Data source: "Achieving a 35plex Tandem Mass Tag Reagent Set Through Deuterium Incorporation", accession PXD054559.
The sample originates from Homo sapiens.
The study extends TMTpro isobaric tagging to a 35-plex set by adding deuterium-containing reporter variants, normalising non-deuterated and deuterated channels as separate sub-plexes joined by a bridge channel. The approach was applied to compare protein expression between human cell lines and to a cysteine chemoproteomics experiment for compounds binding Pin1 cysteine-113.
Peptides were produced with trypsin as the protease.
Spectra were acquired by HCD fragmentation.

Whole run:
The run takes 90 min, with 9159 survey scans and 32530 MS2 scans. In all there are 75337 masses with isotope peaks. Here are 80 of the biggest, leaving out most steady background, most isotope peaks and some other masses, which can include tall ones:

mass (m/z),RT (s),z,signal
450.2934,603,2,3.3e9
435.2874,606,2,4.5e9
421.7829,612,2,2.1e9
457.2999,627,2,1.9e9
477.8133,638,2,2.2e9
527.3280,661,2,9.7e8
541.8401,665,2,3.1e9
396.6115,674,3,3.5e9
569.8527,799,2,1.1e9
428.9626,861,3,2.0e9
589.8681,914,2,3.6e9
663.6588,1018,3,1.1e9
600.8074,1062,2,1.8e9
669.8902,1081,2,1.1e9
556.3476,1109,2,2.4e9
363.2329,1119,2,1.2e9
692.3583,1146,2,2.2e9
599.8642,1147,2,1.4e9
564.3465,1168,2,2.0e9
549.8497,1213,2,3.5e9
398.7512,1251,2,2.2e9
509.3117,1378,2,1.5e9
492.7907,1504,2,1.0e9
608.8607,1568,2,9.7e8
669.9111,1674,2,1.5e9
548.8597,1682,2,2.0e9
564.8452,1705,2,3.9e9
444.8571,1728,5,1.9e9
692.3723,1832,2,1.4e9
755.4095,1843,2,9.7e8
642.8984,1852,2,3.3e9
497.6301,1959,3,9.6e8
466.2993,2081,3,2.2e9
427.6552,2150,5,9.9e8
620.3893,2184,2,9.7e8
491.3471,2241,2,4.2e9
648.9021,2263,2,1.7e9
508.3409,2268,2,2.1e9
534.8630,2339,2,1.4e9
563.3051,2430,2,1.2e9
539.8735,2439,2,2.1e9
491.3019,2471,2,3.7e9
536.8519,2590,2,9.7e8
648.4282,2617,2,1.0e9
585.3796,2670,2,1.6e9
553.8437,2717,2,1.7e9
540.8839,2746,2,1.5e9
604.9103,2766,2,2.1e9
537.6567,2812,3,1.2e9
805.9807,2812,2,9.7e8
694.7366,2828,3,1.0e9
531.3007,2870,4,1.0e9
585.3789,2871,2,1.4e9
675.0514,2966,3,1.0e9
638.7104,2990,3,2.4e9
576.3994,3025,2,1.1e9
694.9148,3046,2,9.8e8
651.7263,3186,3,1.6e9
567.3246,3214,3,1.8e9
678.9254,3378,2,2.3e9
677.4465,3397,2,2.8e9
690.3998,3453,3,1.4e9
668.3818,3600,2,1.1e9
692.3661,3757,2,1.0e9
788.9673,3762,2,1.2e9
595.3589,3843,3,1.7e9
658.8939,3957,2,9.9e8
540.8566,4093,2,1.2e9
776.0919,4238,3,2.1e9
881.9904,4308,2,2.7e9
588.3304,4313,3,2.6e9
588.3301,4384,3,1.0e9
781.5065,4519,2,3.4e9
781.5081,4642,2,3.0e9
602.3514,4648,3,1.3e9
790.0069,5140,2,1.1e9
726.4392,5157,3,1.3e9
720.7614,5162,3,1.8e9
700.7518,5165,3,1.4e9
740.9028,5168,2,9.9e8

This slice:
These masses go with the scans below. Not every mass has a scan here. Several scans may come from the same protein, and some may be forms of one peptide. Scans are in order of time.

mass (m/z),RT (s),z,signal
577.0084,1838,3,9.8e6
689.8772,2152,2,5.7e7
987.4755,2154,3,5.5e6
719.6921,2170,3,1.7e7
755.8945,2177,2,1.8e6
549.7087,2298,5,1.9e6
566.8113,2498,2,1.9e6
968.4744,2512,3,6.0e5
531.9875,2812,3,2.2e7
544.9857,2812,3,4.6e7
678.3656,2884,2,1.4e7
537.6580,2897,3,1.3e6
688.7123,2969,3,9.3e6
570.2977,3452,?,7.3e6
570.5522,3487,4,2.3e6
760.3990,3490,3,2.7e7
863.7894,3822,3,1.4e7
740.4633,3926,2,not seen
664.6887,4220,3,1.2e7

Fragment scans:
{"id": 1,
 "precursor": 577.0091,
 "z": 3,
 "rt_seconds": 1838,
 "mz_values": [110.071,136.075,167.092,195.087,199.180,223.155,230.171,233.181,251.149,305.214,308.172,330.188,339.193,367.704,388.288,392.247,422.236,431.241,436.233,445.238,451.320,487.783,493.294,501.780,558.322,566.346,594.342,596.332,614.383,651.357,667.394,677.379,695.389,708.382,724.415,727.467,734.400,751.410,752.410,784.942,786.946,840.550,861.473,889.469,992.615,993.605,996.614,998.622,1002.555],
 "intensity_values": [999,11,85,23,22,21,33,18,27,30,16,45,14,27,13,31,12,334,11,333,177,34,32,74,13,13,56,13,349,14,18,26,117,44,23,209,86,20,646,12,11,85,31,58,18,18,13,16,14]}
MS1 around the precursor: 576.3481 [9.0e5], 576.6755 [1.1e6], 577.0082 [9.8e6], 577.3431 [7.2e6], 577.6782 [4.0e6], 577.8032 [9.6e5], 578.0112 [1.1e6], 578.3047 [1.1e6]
Matches:
1) (+304.21)-STTTGHLIYK(+304.21): 99%
Protein: Elongation factor 1-alpha 1 (EEF1A1, P68104) (or a close relative)
Assigned peaks:
110.071	Imm-H
136.075	Imm-Y
167.092	int(GH-CO)
195.087	int(GH)
223.155	int(HL-CO)
251.149	int(HL)
305.214	intact tag
308.172	int(GHL)
392.247	b_1
436.233	b_6-H2O^2+
445.238	b_6^2+
451.320	y_1
493.294	b_2
501.780	b_7^2+
558.322	b_8^2+
566.346	a_3
594.342	b_3
614.383	y_2
667.394	a_4
677.379	b_4-H2O
695.389	b_4
724.415	a_5
727.467	y_3
734.400	b_5-H2O
752.410	b_5
840.550	y_4
861.473	a_6
889.469	b_6
1002.555	b_7

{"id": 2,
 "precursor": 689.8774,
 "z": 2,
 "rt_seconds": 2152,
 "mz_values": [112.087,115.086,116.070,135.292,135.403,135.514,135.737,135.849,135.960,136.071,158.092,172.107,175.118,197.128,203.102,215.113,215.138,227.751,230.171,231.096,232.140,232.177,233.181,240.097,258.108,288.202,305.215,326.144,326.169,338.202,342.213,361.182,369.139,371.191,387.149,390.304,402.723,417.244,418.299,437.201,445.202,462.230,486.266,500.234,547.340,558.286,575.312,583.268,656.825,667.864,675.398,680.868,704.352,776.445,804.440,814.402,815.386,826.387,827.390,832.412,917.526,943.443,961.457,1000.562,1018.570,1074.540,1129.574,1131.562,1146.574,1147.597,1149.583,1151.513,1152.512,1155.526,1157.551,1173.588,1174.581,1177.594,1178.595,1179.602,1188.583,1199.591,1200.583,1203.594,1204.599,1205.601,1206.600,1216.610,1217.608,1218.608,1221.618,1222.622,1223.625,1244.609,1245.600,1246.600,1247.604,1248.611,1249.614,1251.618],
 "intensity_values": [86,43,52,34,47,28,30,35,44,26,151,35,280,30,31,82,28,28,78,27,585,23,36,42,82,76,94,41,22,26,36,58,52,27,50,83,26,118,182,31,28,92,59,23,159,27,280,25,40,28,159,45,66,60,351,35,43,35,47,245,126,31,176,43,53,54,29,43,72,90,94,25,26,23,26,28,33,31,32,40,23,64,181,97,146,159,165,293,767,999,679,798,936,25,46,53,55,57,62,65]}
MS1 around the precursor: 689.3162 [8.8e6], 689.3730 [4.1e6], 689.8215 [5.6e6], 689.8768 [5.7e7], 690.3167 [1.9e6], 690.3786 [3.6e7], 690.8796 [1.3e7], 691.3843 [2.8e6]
Matches:
1) (+304.21)-LEQELTEGR: 99%
Protein: Tripartite motif-containing protein 26 (TRIM26, Q12899)
Assigned peaks:
112.087	Imm-R-NH3
158.092	y_1-NH3
175.118	y_1
215.113	y_2-NH3
232.140	y_2
305.215	intact tag
361.182	y_3
369.139	int(EQE-H2O)
371.191	int(QEL)
387.149	int(EQE)
390.304	a_1
418.299	b_1
445.202	y_4-NH3
462.230	y_4
500.234	int(EQEL)
547.340	b_2
558.286	y_5-NH3
575.312	y_5
675.398	b_3
680.868	precursor-H2O^2+
704.352	y_6
776.445	a_4
804.440	b_4
814.402	y_7-H2O
815.386	y_7-NH3
832.412	y_7
917.526	b_5
943.443	y_8-H2O
961.457	y_8
1000.562	b_6-H2O
1018.570	b_6

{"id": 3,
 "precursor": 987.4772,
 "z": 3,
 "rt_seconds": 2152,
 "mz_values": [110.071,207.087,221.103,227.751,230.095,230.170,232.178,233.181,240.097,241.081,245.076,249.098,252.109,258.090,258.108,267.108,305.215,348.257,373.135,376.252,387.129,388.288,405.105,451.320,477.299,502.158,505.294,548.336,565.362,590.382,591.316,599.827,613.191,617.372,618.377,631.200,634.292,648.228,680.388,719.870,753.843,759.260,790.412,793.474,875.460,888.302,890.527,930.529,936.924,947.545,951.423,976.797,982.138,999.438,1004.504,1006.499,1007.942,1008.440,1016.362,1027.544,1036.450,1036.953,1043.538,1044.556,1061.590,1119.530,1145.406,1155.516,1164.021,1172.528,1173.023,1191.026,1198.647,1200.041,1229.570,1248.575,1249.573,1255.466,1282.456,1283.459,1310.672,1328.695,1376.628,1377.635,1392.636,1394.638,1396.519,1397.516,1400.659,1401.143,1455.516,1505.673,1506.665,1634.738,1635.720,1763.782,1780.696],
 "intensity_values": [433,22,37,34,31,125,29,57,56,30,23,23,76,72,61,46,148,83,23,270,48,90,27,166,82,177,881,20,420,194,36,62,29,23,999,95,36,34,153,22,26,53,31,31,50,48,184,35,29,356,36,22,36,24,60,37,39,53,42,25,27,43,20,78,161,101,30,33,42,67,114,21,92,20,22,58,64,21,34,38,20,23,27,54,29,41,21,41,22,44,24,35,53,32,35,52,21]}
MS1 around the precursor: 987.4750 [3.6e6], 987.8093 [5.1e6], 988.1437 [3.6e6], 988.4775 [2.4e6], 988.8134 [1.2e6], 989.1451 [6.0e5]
Matches:
1) (+304.21)-AEIPC(+57.02)EDEQEQEHNGPLDNK(+304.21): 99%
Protein: SRSF protein kinase 1 (SRPK1, Q96SB4)
Assigned peaks:
110.071	Imm-H
230.095	int(PC(+57.02)-CO)
240.097	int(EQ-H2O)
245.076	int(ED)
249.098	int(EH-H2O)
252.109	int(HN)
258.090	int(PC(+57.02))
258.108	int(EQ)
267.108	int(EH)
305.215	intact tag
348.257	a_1
373.135	int(DEQ)
376.252	b_1
405.105	int(C(+57.02)ED)
451.320	y_1
477.299	a_2
502.158	int(PC(+57.02)ED)
505.294	b_2
548.336	y_2-NH3
565.362	y_2
590.382	a_3
591.316	y_8-NH3^2+
599.827	y_8^2+
618.377	b_3
631.200	int(PC(+57.02)EDE)
680.388	y_3
719.870	y_10-NH3^2+
759.260	int(PC(+57.02)EDEQ)
793.474	y_4
875.460	b_5
890.527	y_5
947.545	y_6
1004.504	b_6
1044.556	y_7-NH3
1061.590	y_7
1119.530	b_7
1198.647	y_8
1248.575	b_8
1249.573	b_8 M+1
1310.672	y_9-NH3
1376.628	b_9
1505.673	b_10
1506.665	b_10 M+1

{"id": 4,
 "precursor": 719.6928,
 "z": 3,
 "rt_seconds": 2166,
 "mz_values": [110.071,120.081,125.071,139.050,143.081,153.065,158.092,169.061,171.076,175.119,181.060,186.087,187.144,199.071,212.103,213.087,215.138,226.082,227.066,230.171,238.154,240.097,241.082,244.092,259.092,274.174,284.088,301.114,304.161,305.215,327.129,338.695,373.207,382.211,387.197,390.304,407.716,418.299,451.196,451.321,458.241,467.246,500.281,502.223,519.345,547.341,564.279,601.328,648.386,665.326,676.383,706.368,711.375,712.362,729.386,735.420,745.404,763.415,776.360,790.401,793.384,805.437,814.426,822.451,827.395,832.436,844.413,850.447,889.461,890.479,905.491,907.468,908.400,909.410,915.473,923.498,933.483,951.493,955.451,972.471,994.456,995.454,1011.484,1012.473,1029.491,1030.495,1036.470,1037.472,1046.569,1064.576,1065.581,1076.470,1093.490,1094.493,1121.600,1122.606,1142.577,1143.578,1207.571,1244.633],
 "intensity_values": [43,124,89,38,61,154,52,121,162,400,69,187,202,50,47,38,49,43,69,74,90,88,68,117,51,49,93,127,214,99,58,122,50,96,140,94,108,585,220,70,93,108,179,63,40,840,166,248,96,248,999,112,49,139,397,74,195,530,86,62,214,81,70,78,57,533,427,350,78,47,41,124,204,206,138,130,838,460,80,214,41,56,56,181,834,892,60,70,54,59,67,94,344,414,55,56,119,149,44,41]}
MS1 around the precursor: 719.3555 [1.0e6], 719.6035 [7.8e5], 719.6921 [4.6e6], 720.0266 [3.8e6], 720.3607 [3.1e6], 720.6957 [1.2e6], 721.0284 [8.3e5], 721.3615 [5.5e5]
Matches:
1) (+304.21)-LEESSTIGQDQTLM(+15.99)ER: 99%
Protein: SRSF protein kinase 1 (SRPK1, Q96SB4)
Assigned peaks:
158.092	y_1-NH3
175.119	y_1
186.087	int(GQ)
187.144	int(TI-CO)
215.138	int(TI)
241.082	int(EE-H2O)
244.092	int(QD)
259.092	int(EE)
301.114	int(GQD)
304.161	y_2
305.215	intact tag
387.197	y_3-CH4SO
390.304	a_1
418.299	b_1
451.196	y_3
500.281	y_4-CH4SO
519.345	a_2
547.341	b_2
564.279	y_4
601.328	y_5-CH4SO
648.386	a_3
665.326	y_5
676.383	b_3
729.386	y_6-CH4SO
735.420	a_4
745.404	b_4-H2O
763.415	b_4
776.360	y_6-NH3
793.384	y_6
822.451	a_5
832.436	b_5-H2O
844.413	y_7-CH4SO
850.447	b_5
923.498	a_6
933.483	b_6-H2O
951.493	b_6
972.471	y_8-CH4SO
1029.491	y_9-CH4SO
1030.495	y_9-CH4SO M+1
1036.470	y_8
1037.472	y_8 M+1
1046.569	b_7-H2O
1064.576	b_7
1065.581	b_7 M+1
1076.470	y_9-NH3
1093.490	y_9
1094.493	y_9 M+1
1121.600	b_8
1122.606	b_8 M+1
1142.577	y_10-CH4SO
1143.578	y_10-CH4SO M+1

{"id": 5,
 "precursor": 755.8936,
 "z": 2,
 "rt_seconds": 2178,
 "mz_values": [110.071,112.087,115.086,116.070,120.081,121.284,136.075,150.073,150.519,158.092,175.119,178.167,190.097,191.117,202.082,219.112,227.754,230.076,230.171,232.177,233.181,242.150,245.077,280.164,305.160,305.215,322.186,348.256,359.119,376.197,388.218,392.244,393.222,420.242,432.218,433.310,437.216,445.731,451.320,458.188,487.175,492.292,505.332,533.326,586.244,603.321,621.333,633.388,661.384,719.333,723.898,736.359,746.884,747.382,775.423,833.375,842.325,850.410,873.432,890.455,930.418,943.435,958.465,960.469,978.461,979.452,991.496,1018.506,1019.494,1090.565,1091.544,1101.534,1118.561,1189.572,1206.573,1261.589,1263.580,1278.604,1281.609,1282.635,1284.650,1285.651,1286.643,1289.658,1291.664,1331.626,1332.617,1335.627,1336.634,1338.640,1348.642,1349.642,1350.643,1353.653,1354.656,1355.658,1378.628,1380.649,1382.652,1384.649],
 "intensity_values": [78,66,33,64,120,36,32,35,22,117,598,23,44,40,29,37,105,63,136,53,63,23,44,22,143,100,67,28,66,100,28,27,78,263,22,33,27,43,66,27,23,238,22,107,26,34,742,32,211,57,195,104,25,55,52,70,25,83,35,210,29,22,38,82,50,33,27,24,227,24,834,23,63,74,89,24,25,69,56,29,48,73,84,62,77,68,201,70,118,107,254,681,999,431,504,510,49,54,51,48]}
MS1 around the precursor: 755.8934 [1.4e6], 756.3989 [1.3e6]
Matches:
1) (+304.21)-DLQNDEVAFR: 99%
Protein: Small ribosomal subunit protein eS1 (RPS3A, P61247)
Assigned peaks:
112.087	Imm-R-NH3
120.081	Imm-F
158.092	y_1-NH3
175.119	y_1
191.117	int(AF-CO)
202.082	int(ND-CO)
219.112	int(AF)
230.076	int(ND)
242.150	int(LQ)
245.077	int(DE)
305.160	y_2-NH3
305.215	intact tag
322.186	y_2
359.119	int(NDE)
376.197	y_3-NH3
392.244	a_1
393.222	y_3
420.242	b_1
458.188	int(NDEV)
487.175	int(QNDE)
492.292	y_4
505.332	a_2
533.326	b_2
603.321	y_5-H2O
621.333	y_5
633.388	a_3
661.384	b_3
719.333	y_6-NH3
736.359	y_6
746.884	precursor-H2O^2+
747.382	precursor-NH3^2+
775.423	b_4
833.375	y_7-NH3
850.410	y_7
873.432	b_5-NH3
890.455	b_5
978.461	y_8
991.496	a_6
1019.494	b_6
1090.565	a_7
1091.544	y_9
1101.534	b_7-NH3
1118.561	b_7

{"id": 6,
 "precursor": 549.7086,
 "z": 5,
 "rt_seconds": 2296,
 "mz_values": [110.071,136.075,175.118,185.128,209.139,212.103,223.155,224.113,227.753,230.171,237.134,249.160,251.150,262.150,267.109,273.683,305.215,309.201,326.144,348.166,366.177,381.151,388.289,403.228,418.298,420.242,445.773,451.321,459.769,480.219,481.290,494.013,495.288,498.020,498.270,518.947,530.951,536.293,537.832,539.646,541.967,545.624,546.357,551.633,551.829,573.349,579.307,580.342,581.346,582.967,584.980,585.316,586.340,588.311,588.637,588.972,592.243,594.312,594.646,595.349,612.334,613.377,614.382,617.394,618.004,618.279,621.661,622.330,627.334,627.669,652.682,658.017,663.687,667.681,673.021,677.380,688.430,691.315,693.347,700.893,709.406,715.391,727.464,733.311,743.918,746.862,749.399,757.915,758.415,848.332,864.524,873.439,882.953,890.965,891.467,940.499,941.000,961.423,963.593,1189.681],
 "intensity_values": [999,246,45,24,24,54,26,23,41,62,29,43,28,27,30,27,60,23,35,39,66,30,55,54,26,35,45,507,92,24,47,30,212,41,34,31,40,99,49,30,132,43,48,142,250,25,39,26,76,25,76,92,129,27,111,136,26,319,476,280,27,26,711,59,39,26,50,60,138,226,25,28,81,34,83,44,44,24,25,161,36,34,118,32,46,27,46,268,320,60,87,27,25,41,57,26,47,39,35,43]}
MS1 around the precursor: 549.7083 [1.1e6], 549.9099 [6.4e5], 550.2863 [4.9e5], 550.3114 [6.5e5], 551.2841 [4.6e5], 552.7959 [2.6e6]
Matches:
1) (+304.21)-DRTQIALSPNNHEVHIYK(+304.21) with an M+1 precursor: 99%
Protein: Actin-related protein 2/3 complex subunit 1A (ARPC1A, Q92747)
Assigned peaks:
110.071	Imm-H
136.075	Imm-Y
185.128	int(IA)
209.139	int(VH-CO)
212.103	int(PN)
223.155	int(HI-CO)
237.134	int(VH)
251.150	int(HI)
267.109	int(HE)
305.215	intact tag
326.144	int(PNN)
348.166	int(HEV-H2O)
366.177	int(HEV)
381.151	int(NHE)
403.228	b_4^2+
420.242	b_1
451.321	y_1
459.769	b_5^2+
480.219	int(NHEV)
495.288	b_6^2+
518.947	y_10^3+
551.829	b_7^2+
586.340	b_8-H2O^2+
592.243	int(PNNHE)
594.312	b_13^3+
594.646	b_13^3+ M+1
595.349	b_8^2+
614.382	y_2
627.334	b_14^3+
627.669	b_14^3+ M+1
673.021	b_15^3+
691.315	int(PNNHEV)
700.893	b_10^2+
727.464	y_3
749.399	b_11-NH3^2+
757.915	b_11^2+
758.415	b_11^2+ M+1
864.524	y_4
890.965	b_13^2+
891.467	b_13^2+ M+1
940.499	b_14^2+
941.000	b_14^2+ M+1
963.593	y_5
1189.681	b_8

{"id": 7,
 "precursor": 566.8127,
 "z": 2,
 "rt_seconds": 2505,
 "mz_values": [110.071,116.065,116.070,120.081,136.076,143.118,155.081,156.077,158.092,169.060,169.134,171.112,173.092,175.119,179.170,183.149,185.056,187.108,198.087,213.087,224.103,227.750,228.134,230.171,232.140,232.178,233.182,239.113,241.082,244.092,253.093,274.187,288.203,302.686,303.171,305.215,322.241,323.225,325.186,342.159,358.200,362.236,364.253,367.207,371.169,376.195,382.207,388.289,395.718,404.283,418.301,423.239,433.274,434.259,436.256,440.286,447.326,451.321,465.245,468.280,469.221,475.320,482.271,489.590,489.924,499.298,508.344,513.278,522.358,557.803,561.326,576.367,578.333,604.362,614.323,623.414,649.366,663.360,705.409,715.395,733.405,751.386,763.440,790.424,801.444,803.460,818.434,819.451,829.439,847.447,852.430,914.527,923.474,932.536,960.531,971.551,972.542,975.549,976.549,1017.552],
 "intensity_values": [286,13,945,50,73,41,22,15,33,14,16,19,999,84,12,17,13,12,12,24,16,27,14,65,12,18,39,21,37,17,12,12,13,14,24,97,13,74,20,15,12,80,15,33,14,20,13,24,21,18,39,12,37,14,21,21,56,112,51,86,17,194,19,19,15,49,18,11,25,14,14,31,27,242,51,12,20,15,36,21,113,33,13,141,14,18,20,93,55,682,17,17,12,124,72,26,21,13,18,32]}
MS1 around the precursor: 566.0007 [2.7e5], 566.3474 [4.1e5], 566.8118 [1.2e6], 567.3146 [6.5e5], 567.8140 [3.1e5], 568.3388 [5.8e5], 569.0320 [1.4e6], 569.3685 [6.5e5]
Matches:
1) (+304.21)-GLEEGGLGP: 95%
Protein: Phosphatidylinositol 4,5-bisphosphate 5-phosphatase A (INPP5J, Q15735)
Assigned peaks:
116.070	y_1
143.118	int(GL-CO)
155.081	y_2-H2O
171.112	int(GL)
173.092	y_2
228.134	int(GGL)
244.092	int(EGG)
305.215	intact tag
325.186	y_4-H2O
362.236	b_1
447.326	a_2
475.320	b_2
557.803	precursor-H2O^2+
576.367	a_3
604.362	b_3
705.409	a_4
715.395	b_4-H2O
733.405	b_4
790.424	b_5
819.451	a_6
829.439	b_6-H2O
847.447	b_6
932.536	a_7
960.531	b_7
1017.552	b_8

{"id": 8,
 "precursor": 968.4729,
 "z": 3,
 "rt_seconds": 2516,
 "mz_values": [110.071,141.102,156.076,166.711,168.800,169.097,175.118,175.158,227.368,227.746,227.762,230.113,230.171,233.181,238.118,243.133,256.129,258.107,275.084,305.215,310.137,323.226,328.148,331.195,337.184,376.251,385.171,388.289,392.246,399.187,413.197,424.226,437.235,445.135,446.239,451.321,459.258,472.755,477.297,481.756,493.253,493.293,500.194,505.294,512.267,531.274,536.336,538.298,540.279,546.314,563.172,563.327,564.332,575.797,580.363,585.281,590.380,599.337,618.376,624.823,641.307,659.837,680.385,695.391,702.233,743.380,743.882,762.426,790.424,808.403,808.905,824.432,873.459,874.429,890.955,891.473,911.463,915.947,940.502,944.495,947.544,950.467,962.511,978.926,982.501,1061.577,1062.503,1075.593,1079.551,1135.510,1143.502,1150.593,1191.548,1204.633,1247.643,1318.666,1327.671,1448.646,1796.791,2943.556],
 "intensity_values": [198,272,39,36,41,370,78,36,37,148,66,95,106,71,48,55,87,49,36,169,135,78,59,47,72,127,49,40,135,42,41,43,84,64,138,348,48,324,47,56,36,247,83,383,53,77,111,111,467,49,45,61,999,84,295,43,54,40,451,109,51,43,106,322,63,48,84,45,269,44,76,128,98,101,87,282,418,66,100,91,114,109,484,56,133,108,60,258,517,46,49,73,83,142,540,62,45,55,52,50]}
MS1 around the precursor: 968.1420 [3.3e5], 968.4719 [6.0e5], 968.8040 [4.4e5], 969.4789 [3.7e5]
Compared with scan 3, the neutral mass is about 57.01 Da lighter. The peaks in common include scan 3's b_1, b_2, b_3, y_1, y_3, y_6 and y_7. Moved by the same mass: scan 3's b_7 to 1062.503, b_8 to 1191.548, b_10 to 1448.646.
Matches:
1) (+304.21)-AEIPCEDEQEQEHNGPLDNK(+304.21): 99%
Protein: SRSF protein kinase 1 (SRPK1, Q96SB4)
Assigned peaks:
110.071	Imm-H
305.215	intact tag
376.251	b_1
451.321	y_1
477.297	a_2
505.294	b_2
590.380	a_3
618.376	b_3
680.385	y_3
947.544	y_6
978.926	b_14^2+
1061.577	y_7
1062.503	b_7
1143.502	y_17^2+
1191.548	b_8
1327.671	y_9
1448.646	b_10

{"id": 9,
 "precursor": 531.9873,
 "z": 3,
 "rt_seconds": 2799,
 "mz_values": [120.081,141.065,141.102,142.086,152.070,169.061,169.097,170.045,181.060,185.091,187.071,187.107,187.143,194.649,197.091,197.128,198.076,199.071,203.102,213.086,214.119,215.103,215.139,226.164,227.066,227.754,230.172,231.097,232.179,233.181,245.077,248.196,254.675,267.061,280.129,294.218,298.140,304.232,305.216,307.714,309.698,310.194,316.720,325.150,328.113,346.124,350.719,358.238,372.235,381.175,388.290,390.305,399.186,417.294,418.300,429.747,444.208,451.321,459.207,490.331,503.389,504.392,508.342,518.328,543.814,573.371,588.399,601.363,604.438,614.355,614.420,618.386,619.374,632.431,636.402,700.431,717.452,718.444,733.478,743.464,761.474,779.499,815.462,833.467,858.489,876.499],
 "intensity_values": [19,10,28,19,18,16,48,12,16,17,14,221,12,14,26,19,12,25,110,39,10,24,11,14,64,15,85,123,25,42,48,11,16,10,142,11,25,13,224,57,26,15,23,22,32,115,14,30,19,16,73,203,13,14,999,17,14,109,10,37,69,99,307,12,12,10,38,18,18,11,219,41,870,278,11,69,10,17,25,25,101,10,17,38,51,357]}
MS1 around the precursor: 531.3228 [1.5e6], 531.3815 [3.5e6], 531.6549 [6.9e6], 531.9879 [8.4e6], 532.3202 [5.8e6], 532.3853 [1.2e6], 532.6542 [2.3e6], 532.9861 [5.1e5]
Matches:
1) (+304.21)-LITEDVQ(-17.03)GK(+304.21): 35%
Protein: Small ribosomal subunit protein eS1 (RPS3A, P61247), if the peptide is right
Assigned peaks:
141.065	int(Q(-17.03)G-CO)
169.061	int(Q(-17.03)G)
187.107	int(DV-CO)
187.143	int(IT-CO)
197.128	int(IT-H2O)
203.102	int(TE-CO)
213.086	int(TE-H2O)
215.103	int(DV)
215.139	int(IT)
226.164	y_1^2+
227.066	int(ED-H2O)
231.097	int(TE)
245.077	int(ED)
254.675	y_2^2+
305.216	intact tag
310.194	y_3^2+
328.113	int(TED-H2O)
346.124	int(TED)
390.305	a_1
418.300	b_1
451.321	y_1
459.207	int(ITED)
490.331	y_2-H2O
503.389	a_2
508.342	y_2
601.363	y_3-H2O
604.438	a_3
614.420	b_3-H2O
619.374	y_3
632.431	b_3
700.431	y_4-H2O
718.444	y_4
733.478	a_4
743.464	b_4-H2O
761.474	b_4
815.462	y_5-H2O
833.467	y_5
858.489	b_5-H2O
876.499	b_5

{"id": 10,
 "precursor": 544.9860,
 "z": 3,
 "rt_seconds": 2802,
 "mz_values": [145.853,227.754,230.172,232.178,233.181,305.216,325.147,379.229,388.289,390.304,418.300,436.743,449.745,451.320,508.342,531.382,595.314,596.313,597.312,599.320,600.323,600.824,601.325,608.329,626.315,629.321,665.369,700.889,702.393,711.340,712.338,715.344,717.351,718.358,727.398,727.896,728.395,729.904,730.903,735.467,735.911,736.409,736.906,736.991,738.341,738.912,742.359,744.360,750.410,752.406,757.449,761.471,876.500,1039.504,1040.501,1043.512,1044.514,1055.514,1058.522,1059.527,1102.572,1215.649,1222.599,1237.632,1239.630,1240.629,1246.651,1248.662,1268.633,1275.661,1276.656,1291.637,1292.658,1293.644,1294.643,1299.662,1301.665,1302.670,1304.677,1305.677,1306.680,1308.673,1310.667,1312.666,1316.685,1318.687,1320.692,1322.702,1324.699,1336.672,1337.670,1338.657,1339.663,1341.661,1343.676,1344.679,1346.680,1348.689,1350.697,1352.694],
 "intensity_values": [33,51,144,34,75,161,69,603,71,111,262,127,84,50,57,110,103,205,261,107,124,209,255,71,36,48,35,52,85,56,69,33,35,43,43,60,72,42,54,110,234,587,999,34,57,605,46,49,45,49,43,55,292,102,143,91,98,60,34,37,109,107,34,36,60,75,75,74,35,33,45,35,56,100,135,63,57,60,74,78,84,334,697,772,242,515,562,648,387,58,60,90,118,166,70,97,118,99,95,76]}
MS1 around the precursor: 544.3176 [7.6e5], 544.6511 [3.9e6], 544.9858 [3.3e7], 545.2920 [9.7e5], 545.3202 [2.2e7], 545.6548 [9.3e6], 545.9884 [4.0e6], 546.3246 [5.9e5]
Matches: unidentified

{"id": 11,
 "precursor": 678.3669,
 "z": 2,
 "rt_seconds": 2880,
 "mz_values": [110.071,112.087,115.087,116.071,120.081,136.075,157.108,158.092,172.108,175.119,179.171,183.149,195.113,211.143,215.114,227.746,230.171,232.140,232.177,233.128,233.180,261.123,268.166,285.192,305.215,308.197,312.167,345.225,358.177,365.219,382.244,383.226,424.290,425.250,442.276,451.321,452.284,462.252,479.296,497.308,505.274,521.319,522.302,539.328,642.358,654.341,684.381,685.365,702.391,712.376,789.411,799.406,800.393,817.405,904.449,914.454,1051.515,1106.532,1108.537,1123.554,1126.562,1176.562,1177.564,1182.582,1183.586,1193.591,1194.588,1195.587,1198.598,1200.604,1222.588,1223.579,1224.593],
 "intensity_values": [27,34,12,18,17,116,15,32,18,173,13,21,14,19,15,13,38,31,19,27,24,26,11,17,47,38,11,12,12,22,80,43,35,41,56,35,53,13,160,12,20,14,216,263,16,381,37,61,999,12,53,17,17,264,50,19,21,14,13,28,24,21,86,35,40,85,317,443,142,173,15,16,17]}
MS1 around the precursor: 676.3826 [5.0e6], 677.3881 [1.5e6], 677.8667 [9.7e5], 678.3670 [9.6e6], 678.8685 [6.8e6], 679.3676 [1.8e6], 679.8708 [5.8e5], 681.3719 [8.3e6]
Matches:
1) (+304.21)-FSDYPPLGR: 99%
Protein: Elongation factor 1-alpha 1 (EEF1A1, P68104) (or a close relative)
Assigned peaks:
112.087	Imm-R-NH3
120.081	Imm-F
136.075	Imm-Y
157.108	y_1-H2O
158.092	y_1-NH3
175.119	y_1
183.149	int(PL-CO)
195.113	int(PP)
211.143	int(PL)
215.114	y_2-NH3
232.140	y_2
233.128	int(YP-CO)
261.123	int(YP)
268.166	int(PLG)
305.215	intact tag
308.197	int(PPL)
345.225	y_3
358.177	int(YPP)
365.219	int(PPLG)
424.290	a_1
425.250	y_4-NH3
442.276	y_4
452.284	b_1
522.302	y_5-NH3
539.328	y_5
654.341	b_3
685.365	y_6-NH3
702.391	y_6
789.411	a_4
800.393	y_7-NH3
817.405	b_4
904.449	y_8
914.454	b_5

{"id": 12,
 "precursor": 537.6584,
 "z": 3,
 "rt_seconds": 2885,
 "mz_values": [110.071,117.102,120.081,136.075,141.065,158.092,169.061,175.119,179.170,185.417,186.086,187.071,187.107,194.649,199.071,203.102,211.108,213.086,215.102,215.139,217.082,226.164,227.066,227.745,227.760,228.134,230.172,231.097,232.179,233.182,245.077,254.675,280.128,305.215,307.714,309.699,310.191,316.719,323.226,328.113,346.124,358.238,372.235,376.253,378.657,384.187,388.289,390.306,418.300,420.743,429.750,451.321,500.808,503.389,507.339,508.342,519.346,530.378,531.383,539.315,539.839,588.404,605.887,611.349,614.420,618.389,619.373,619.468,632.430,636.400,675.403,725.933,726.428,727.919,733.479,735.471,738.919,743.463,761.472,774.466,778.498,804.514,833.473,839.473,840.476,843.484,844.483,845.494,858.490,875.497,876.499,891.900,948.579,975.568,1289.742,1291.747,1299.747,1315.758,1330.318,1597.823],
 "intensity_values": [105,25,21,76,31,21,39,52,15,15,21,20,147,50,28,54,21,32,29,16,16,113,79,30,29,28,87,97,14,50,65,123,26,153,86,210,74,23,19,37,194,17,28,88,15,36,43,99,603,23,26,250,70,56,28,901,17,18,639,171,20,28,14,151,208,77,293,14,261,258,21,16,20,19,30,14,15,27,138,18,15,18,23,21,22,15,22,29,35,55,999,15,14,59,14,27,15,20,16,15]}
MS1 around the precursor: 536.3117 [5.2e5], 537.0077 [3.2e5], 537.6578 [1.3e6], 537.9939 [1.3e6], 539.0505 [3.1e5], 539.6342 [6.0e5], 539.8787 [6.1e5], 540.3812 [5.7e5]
Matches:
1) (+304.21)-LITEDVQGK(+304.21): 99%
Protein: Small ribosomal subunit protein eS1 (RPS3A, P61247)
Assigned peaks:
158.092	int(QG-CO)
186.086	int(QG)
187.107	int(DV-CO)
203.102	int(TE-CO)
213.086	int(TE-H2O)
215.102	int(DV)
215.139	int(IT)
217.082	int(ED-CO)
226.164	y_1^2+
227.066	int(ED-H2O)
228.134	int(VQ)
231.097	int(TE)
245.077	int(ED)
254.675	y_2^2+
305.215	intact tag
310.191	y_3-NH3^2+
328.113	int(TED-H2O)
346.124	int(TED)
390.306	a_1
418.300	b_1
451.321	y_1
503.389	a_2
508.342	y_2
531.383	b_2
614.420	b_3-H2O
618.389	y_3-H2O
619.373	y_3-NH3
632.430	b_3
636.400	y_3
733.479	a_4
735.471	y_4
743.463	b_4-H2O
761.472	b_4
833.473	y_5-NH3
858.490	b_5-H2O
876.499	b_5
975.568	b_6

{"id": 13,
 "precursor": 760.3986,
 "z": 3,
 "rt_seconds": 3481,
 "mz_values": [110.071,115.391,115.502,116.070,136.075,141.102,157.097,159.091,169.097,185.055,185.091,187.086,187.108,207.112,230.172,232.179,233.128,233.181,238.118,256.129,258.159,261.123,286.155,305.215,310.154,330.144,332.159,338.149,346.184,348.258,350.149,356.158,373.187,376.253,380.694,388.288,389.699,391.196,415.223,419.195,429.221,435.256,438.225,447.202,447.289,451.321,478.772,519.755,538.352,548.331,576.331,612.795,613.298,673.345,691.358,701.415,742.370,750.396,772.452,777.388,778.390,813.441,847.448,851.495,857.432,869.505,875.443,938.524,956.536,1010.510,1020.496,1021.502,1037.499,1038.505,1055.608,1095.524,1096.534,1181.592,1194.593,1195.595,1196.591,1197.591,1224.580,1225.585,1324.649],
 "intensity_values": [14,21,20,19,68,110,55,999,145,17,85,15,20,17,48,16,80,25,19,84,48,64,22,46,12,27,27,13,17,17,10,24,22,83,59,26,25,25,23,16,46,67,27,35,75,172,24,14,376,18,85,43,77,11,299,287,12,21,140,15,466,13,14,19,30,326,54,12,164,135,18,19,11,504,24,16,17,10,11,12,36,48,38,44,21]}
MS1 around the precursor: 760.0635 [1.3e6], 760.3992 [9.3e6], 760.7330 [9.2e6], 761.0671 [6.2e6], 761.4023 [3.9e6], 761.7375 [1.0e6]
Matches:
1) (+304.21)-AAEDSPYWVSPAYSK(+304.21): 99%
Protein: WD repeat-containing protein 70 (WDR70, Q9NW82)
Assigned peaks:
136.075	Imm-Y
141.102	int(PA-CO)
157.097	int(SP-CO)
159.091	Imm-W
169.097	int(PA)
185.091	int(SP)
187.108	int(VS)
233.128	int(PY-CO)
238.118	int(SPA-H2O)
256.129	int(SPA)
258.159	int(WV-CO)
261.123	int(PY)
286.155	int(WV)
305.215	intact tag
332.159	int(PAY)
348.258	a_1
350.149	int(YW)
373.187	int(WVS)
376.253	b_1
419.195	int(SPAY)
435.256	y_5^2+
447.202	int(PYW)
447.289	b_2
451.321	y_1
478.772	y_6^2+
538.352	y_2
548.331	a_3
576.331	b_3
673.345	b_4-H2O
691.358	b_4
701.415	y_3
750.396	a_5
772.452	y_4
778.390	b_5
847.448	a_6
851.495	y_5-H2O
857.432	b_6-H2O
869.505	y_5
875.443	b_6
938.524	y_6-H2O
956.536	y_6
1010.510	a_7
1020.496	b_7-H2O
1021.502	b_7-H2O M+1
1038.505	b_7
1055.608	y_7
1196.591	a_8
1197.591	a_8 M+1
1224.580	b_8
1225.585	b_8 M+1

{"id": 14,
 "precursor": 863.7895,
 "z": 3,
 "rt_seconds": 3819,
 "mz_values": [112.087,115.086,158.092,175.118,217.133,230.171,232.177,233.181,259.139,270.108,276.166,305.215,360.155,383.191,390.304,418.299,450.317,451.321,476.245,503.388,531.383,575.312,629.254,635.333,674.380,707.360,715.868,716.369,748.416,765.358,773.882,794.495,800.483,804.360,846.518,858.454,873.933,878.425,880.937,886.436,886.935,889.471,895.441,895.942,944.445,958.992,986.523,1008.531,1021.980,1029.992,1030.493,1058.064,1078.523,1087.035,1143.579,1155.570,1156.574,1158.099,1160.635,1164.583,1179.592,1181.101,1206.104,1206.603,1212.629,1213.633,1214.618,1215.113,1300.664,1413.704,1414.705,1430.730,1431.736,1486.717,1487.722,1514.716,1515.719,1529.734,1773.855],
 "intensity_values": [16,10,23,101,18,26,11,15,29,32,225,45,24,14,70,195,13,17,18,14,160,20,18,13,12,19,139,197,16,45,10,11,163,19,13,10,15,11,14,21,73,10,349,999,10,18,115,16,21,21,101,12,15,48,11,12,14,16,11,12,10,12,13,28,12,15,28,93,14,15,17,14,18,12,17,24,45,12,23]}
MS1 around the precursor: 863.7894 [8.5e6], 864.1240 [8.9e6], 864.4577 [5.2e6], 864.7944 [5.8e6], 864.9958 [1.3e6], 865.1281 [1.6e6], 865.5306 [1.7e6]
Matches:
1) (+304.21)-ILPGDPFDNSSRPSQVVAETR: 99%
Protein: Elongation factor 2 (EEF2, P13639)
Assigned peaks:
112.087	Imm-R-NH3
158.092	y_1-NH3
175.118	y_1
259.139	y_2-NH3
270.108	int(PGD)
276.166	y_2
305.215	intact tag
360.155	int(DPF)
383.191	int(LPGD)
390.304	a_1
418.299	b_1
476.245	y_4
503.388	a_2
531.383	b_2
575.312	y_5
629.254	int(PGDPFD)
674.380	y_6
707.360	y_13-NH3^2+
715.868	y_13^2+
716.369	y_13^2+ M+1
800.483	b_5
886.436	y_16-H2O^2+
886.935	y_16-NH3^2+
889.471	y_8
895.441	y_16^2+
944.445	y_17-NH3^2+
986.523	y_9
1029.992	y_19^2+
1212.629	y_11-NH3
1213.633	y_11-NH3 M+1
1413.704	y_13-NH3
1414.705	y_13-NH3 M+1
1430.730	y_13
1431.736	y_13 M+1

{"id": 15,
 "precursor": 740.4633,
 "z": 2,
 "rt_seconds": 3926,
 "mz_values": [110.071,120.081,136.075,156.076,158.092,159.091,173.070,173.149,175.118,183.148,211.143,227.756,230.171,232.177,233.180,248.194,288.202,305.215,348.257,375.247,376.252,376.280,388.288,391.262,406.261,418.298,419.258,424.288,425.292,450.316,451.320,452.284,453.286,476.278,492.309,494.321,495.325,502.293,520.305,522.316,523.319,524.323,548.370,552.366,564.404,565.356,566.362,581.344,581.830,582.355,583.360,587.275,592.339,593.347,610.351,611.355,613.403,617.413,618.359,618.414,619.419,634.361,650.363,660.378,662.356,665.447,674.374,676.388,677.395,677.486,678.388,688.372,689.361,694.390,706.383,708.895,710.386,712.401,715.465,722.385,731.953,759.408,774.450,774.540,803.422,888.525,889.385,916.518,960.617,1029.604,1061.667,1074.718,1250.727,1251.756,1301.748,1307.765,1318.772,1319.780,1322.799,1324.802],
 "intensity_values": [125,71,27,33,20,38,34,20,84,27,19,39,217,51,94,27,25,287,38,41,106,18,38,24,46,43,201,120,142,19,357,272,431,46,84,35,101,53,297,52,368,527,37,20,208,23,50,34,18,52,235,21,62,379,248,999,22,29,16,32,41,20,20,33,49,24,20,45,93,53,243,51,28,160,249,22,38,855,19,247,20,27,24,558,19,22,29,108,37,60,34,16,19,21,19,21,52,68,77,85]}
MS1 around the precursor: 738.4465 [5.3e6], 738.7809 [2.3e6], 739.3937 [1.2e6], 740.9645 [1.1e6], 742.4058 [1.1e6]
Matches:
1) (+304.21)-NTWPILK(+304.21): 99%
Protein: Phosphatidylinositol 4,5-bisphosphate 5-phosphatase A (INPP5J, Q15735)
Assigned peaks:
159.091	Imm-W
305.215	intact tag
391.262	a_1
419.258	b_1
451.320	y_1
492.309	a_2
502.293	b_2-H2O
520.305	b_2
564.404	y_2
677.486	y_3
678.388	a_3
688.372	b_3-H2O
689.361	b_3-NH3
706.383	b_3
731.953	precursor-NH3^2+
774.540	y_4
888.525	a_5
916.518	b_5
960.617	y_5
1029.604	b_6
1061.667	y_6

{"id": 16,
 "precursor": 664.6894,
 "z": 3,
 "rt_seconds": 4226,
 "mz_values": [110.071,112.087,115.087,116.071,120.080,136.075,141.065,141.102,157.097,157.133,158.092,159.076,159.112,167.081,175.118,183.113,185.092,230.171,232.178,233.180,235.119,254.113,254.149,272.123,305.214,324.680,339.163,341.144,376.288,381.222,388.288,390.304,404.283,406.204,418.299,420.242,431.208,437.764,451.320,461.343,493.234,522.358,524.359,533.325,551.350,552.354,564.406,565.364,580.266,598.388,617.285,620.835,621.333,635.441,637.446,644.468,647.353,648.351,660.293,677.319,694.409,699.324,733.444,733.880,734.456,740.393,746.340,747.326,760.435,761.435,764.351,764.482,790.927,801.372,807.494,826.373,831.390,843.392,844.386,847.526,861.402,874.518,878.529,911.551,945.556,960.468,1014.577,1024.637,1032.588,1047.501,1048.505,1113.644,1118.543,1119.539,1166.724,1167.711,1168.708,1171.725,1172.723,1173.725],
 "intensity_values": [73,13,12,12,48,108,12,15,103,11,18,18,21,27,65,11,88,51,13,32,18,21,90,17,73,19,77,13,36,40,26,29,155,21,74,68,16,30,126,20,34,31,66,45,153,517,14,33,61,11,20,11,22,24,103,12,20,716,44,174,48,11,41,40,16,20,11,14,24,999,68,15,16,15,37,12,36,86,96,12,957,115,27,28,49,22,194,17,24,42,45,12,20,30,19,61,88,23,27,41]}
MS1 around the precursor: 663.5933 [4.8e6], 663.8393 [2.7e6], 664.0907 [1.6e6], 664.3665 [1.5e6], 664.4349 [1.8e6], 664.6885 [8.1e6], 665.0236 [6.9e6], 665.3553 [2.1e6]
Matches:
1) (+304.21)-DLDLLASVPSPSSSGSR: 99%
Protein: Stromal membrane-associated protein 2 (SMAP2, Q8WU79)
Assigned peaks:
112.087	Imm-R-NH3
141.065	int(AS-H2O)
157.097	int(PS-CO)
158.092	y_1-NH3
159.076	int(AS)
167.081	int(PS-H2O)
175.118	y_1
185.092	int(PS)
254.113	int(SPS-H2O)
272.123	int(SPS)
305.214	intact tag
339.163	y_7^2+
406.204	y_4
420.242	b_1
431.208	y_9^2+
493.234	y_5
533.325	b_2
580.266	y_6
648.351	b_3
660.293	y_7-NH3
677.319	y_7
733.444	a_4
746.340	y_8-H2O
747.326	y_8-NH3
761.435	b_4
764.351	y_8
843.392	y_9-H2O
861.402	y_9
874.518	b_5
945.556	b_6
960.468	y_10
1014.577	b_7-H2O
1032.588	b_7
1047.501	y_11
1048.505	y_11 M+1
1113.644	b_8-H2O
1118.543	y_12

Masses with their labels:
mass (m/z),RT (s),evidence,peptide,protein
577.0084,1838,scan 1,(+304.21)-STTTGHLIYK(+304.21),EEF1A1 (or a close relative)
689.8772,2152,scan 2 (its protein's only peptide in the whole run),(+304.21)-LEQELTEGR,TRIM26 (rests on one peptide)
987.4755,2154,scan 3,(+304.21)-AEIPC(+57.02)EDEQEQEHNGPLDNK(+304.21),SRPK1
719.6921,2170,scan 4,(+304.21)-LEESSTIGQDQTLM(+15.99)ER,SRPK1
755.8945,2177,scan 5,(+304.21)-DLQNDEVAFR,RPS3A
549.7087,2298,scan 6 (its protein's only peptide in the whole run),(+304.21)-DRTQIALSPNNHEVHIYK(+304.21) with an M+1 precursor,ARPC1A (rests on one peptide)
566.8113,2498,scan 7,(+304.21)-GLEEGGLGP,INPP5J
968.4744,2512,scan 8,(+304.21)-AEIPCEDEQEQEHNGPLDNK(+304.21),SRPK1
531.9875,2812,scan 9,(+304.21)-LITEDVQ(-17.03)GK(+304.21) (only a guess),"RPS3A, if the peptide is right"
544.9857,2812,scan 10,unknown,-
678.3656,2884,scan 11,(+304.21)-FSDYPPLGR,EEF1A1 (or a close relative)
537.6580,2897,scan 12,(+304.21)-LITEDVQGK(+304.21),RPS3A
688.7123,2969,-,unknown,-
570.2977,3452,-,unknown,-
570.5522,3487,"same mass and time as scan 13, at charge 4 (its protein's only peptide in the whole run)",(+304.21)-AAEDSPYWVSPAYSK(+304.21),WDR70 (rests on one peptide)
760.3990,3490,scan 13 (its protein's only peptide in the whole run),(+304.21)-AAEDSPYWVSPAYSK(+304.21),WDR70 (rests on one peptide)
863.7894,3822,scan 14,(+304.21)-ILPGDPFDNSSRPSQVVAETR,EEF2
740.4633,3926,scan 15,(+304.21)-NTWPILK(+304.21),INPP5J
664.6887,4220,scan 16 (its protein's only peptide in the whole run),(+304.21)-DLDLLASVPSPSSSGSR,SMAP2 (rests on one peptide)

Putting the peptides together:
- Scans 1 and 11: 2 peptides of Elongation factor 1-alpha 1 (EEF1A1, P68104). These scans cover residues 21-30 and 415-423 of its 462 residues. Each could also come from a close relative.
- Scans 3, 4 and 8: 2 peptides of SRSF protein kinase 1 (SRPK1, Q96SB4). These scans cover residues 330-345 and 451-470 of its 655 residues.
- Scans 5 and 12: 2 peptides of Small ribosomal subunit protein eS1 (RPS3A, P61247). These scans cover residues 73-82 and 86-94 of its 264 residues. Scan 9 may belong here too.
- Scans 7 and 15: 2 peptides of Phosphatidylinositol 4,5-bisphosphate 5-phosphatase A (INPP5J, Q15735). These scans cover residues 639-645 and 998-1006 of its 1006 residues.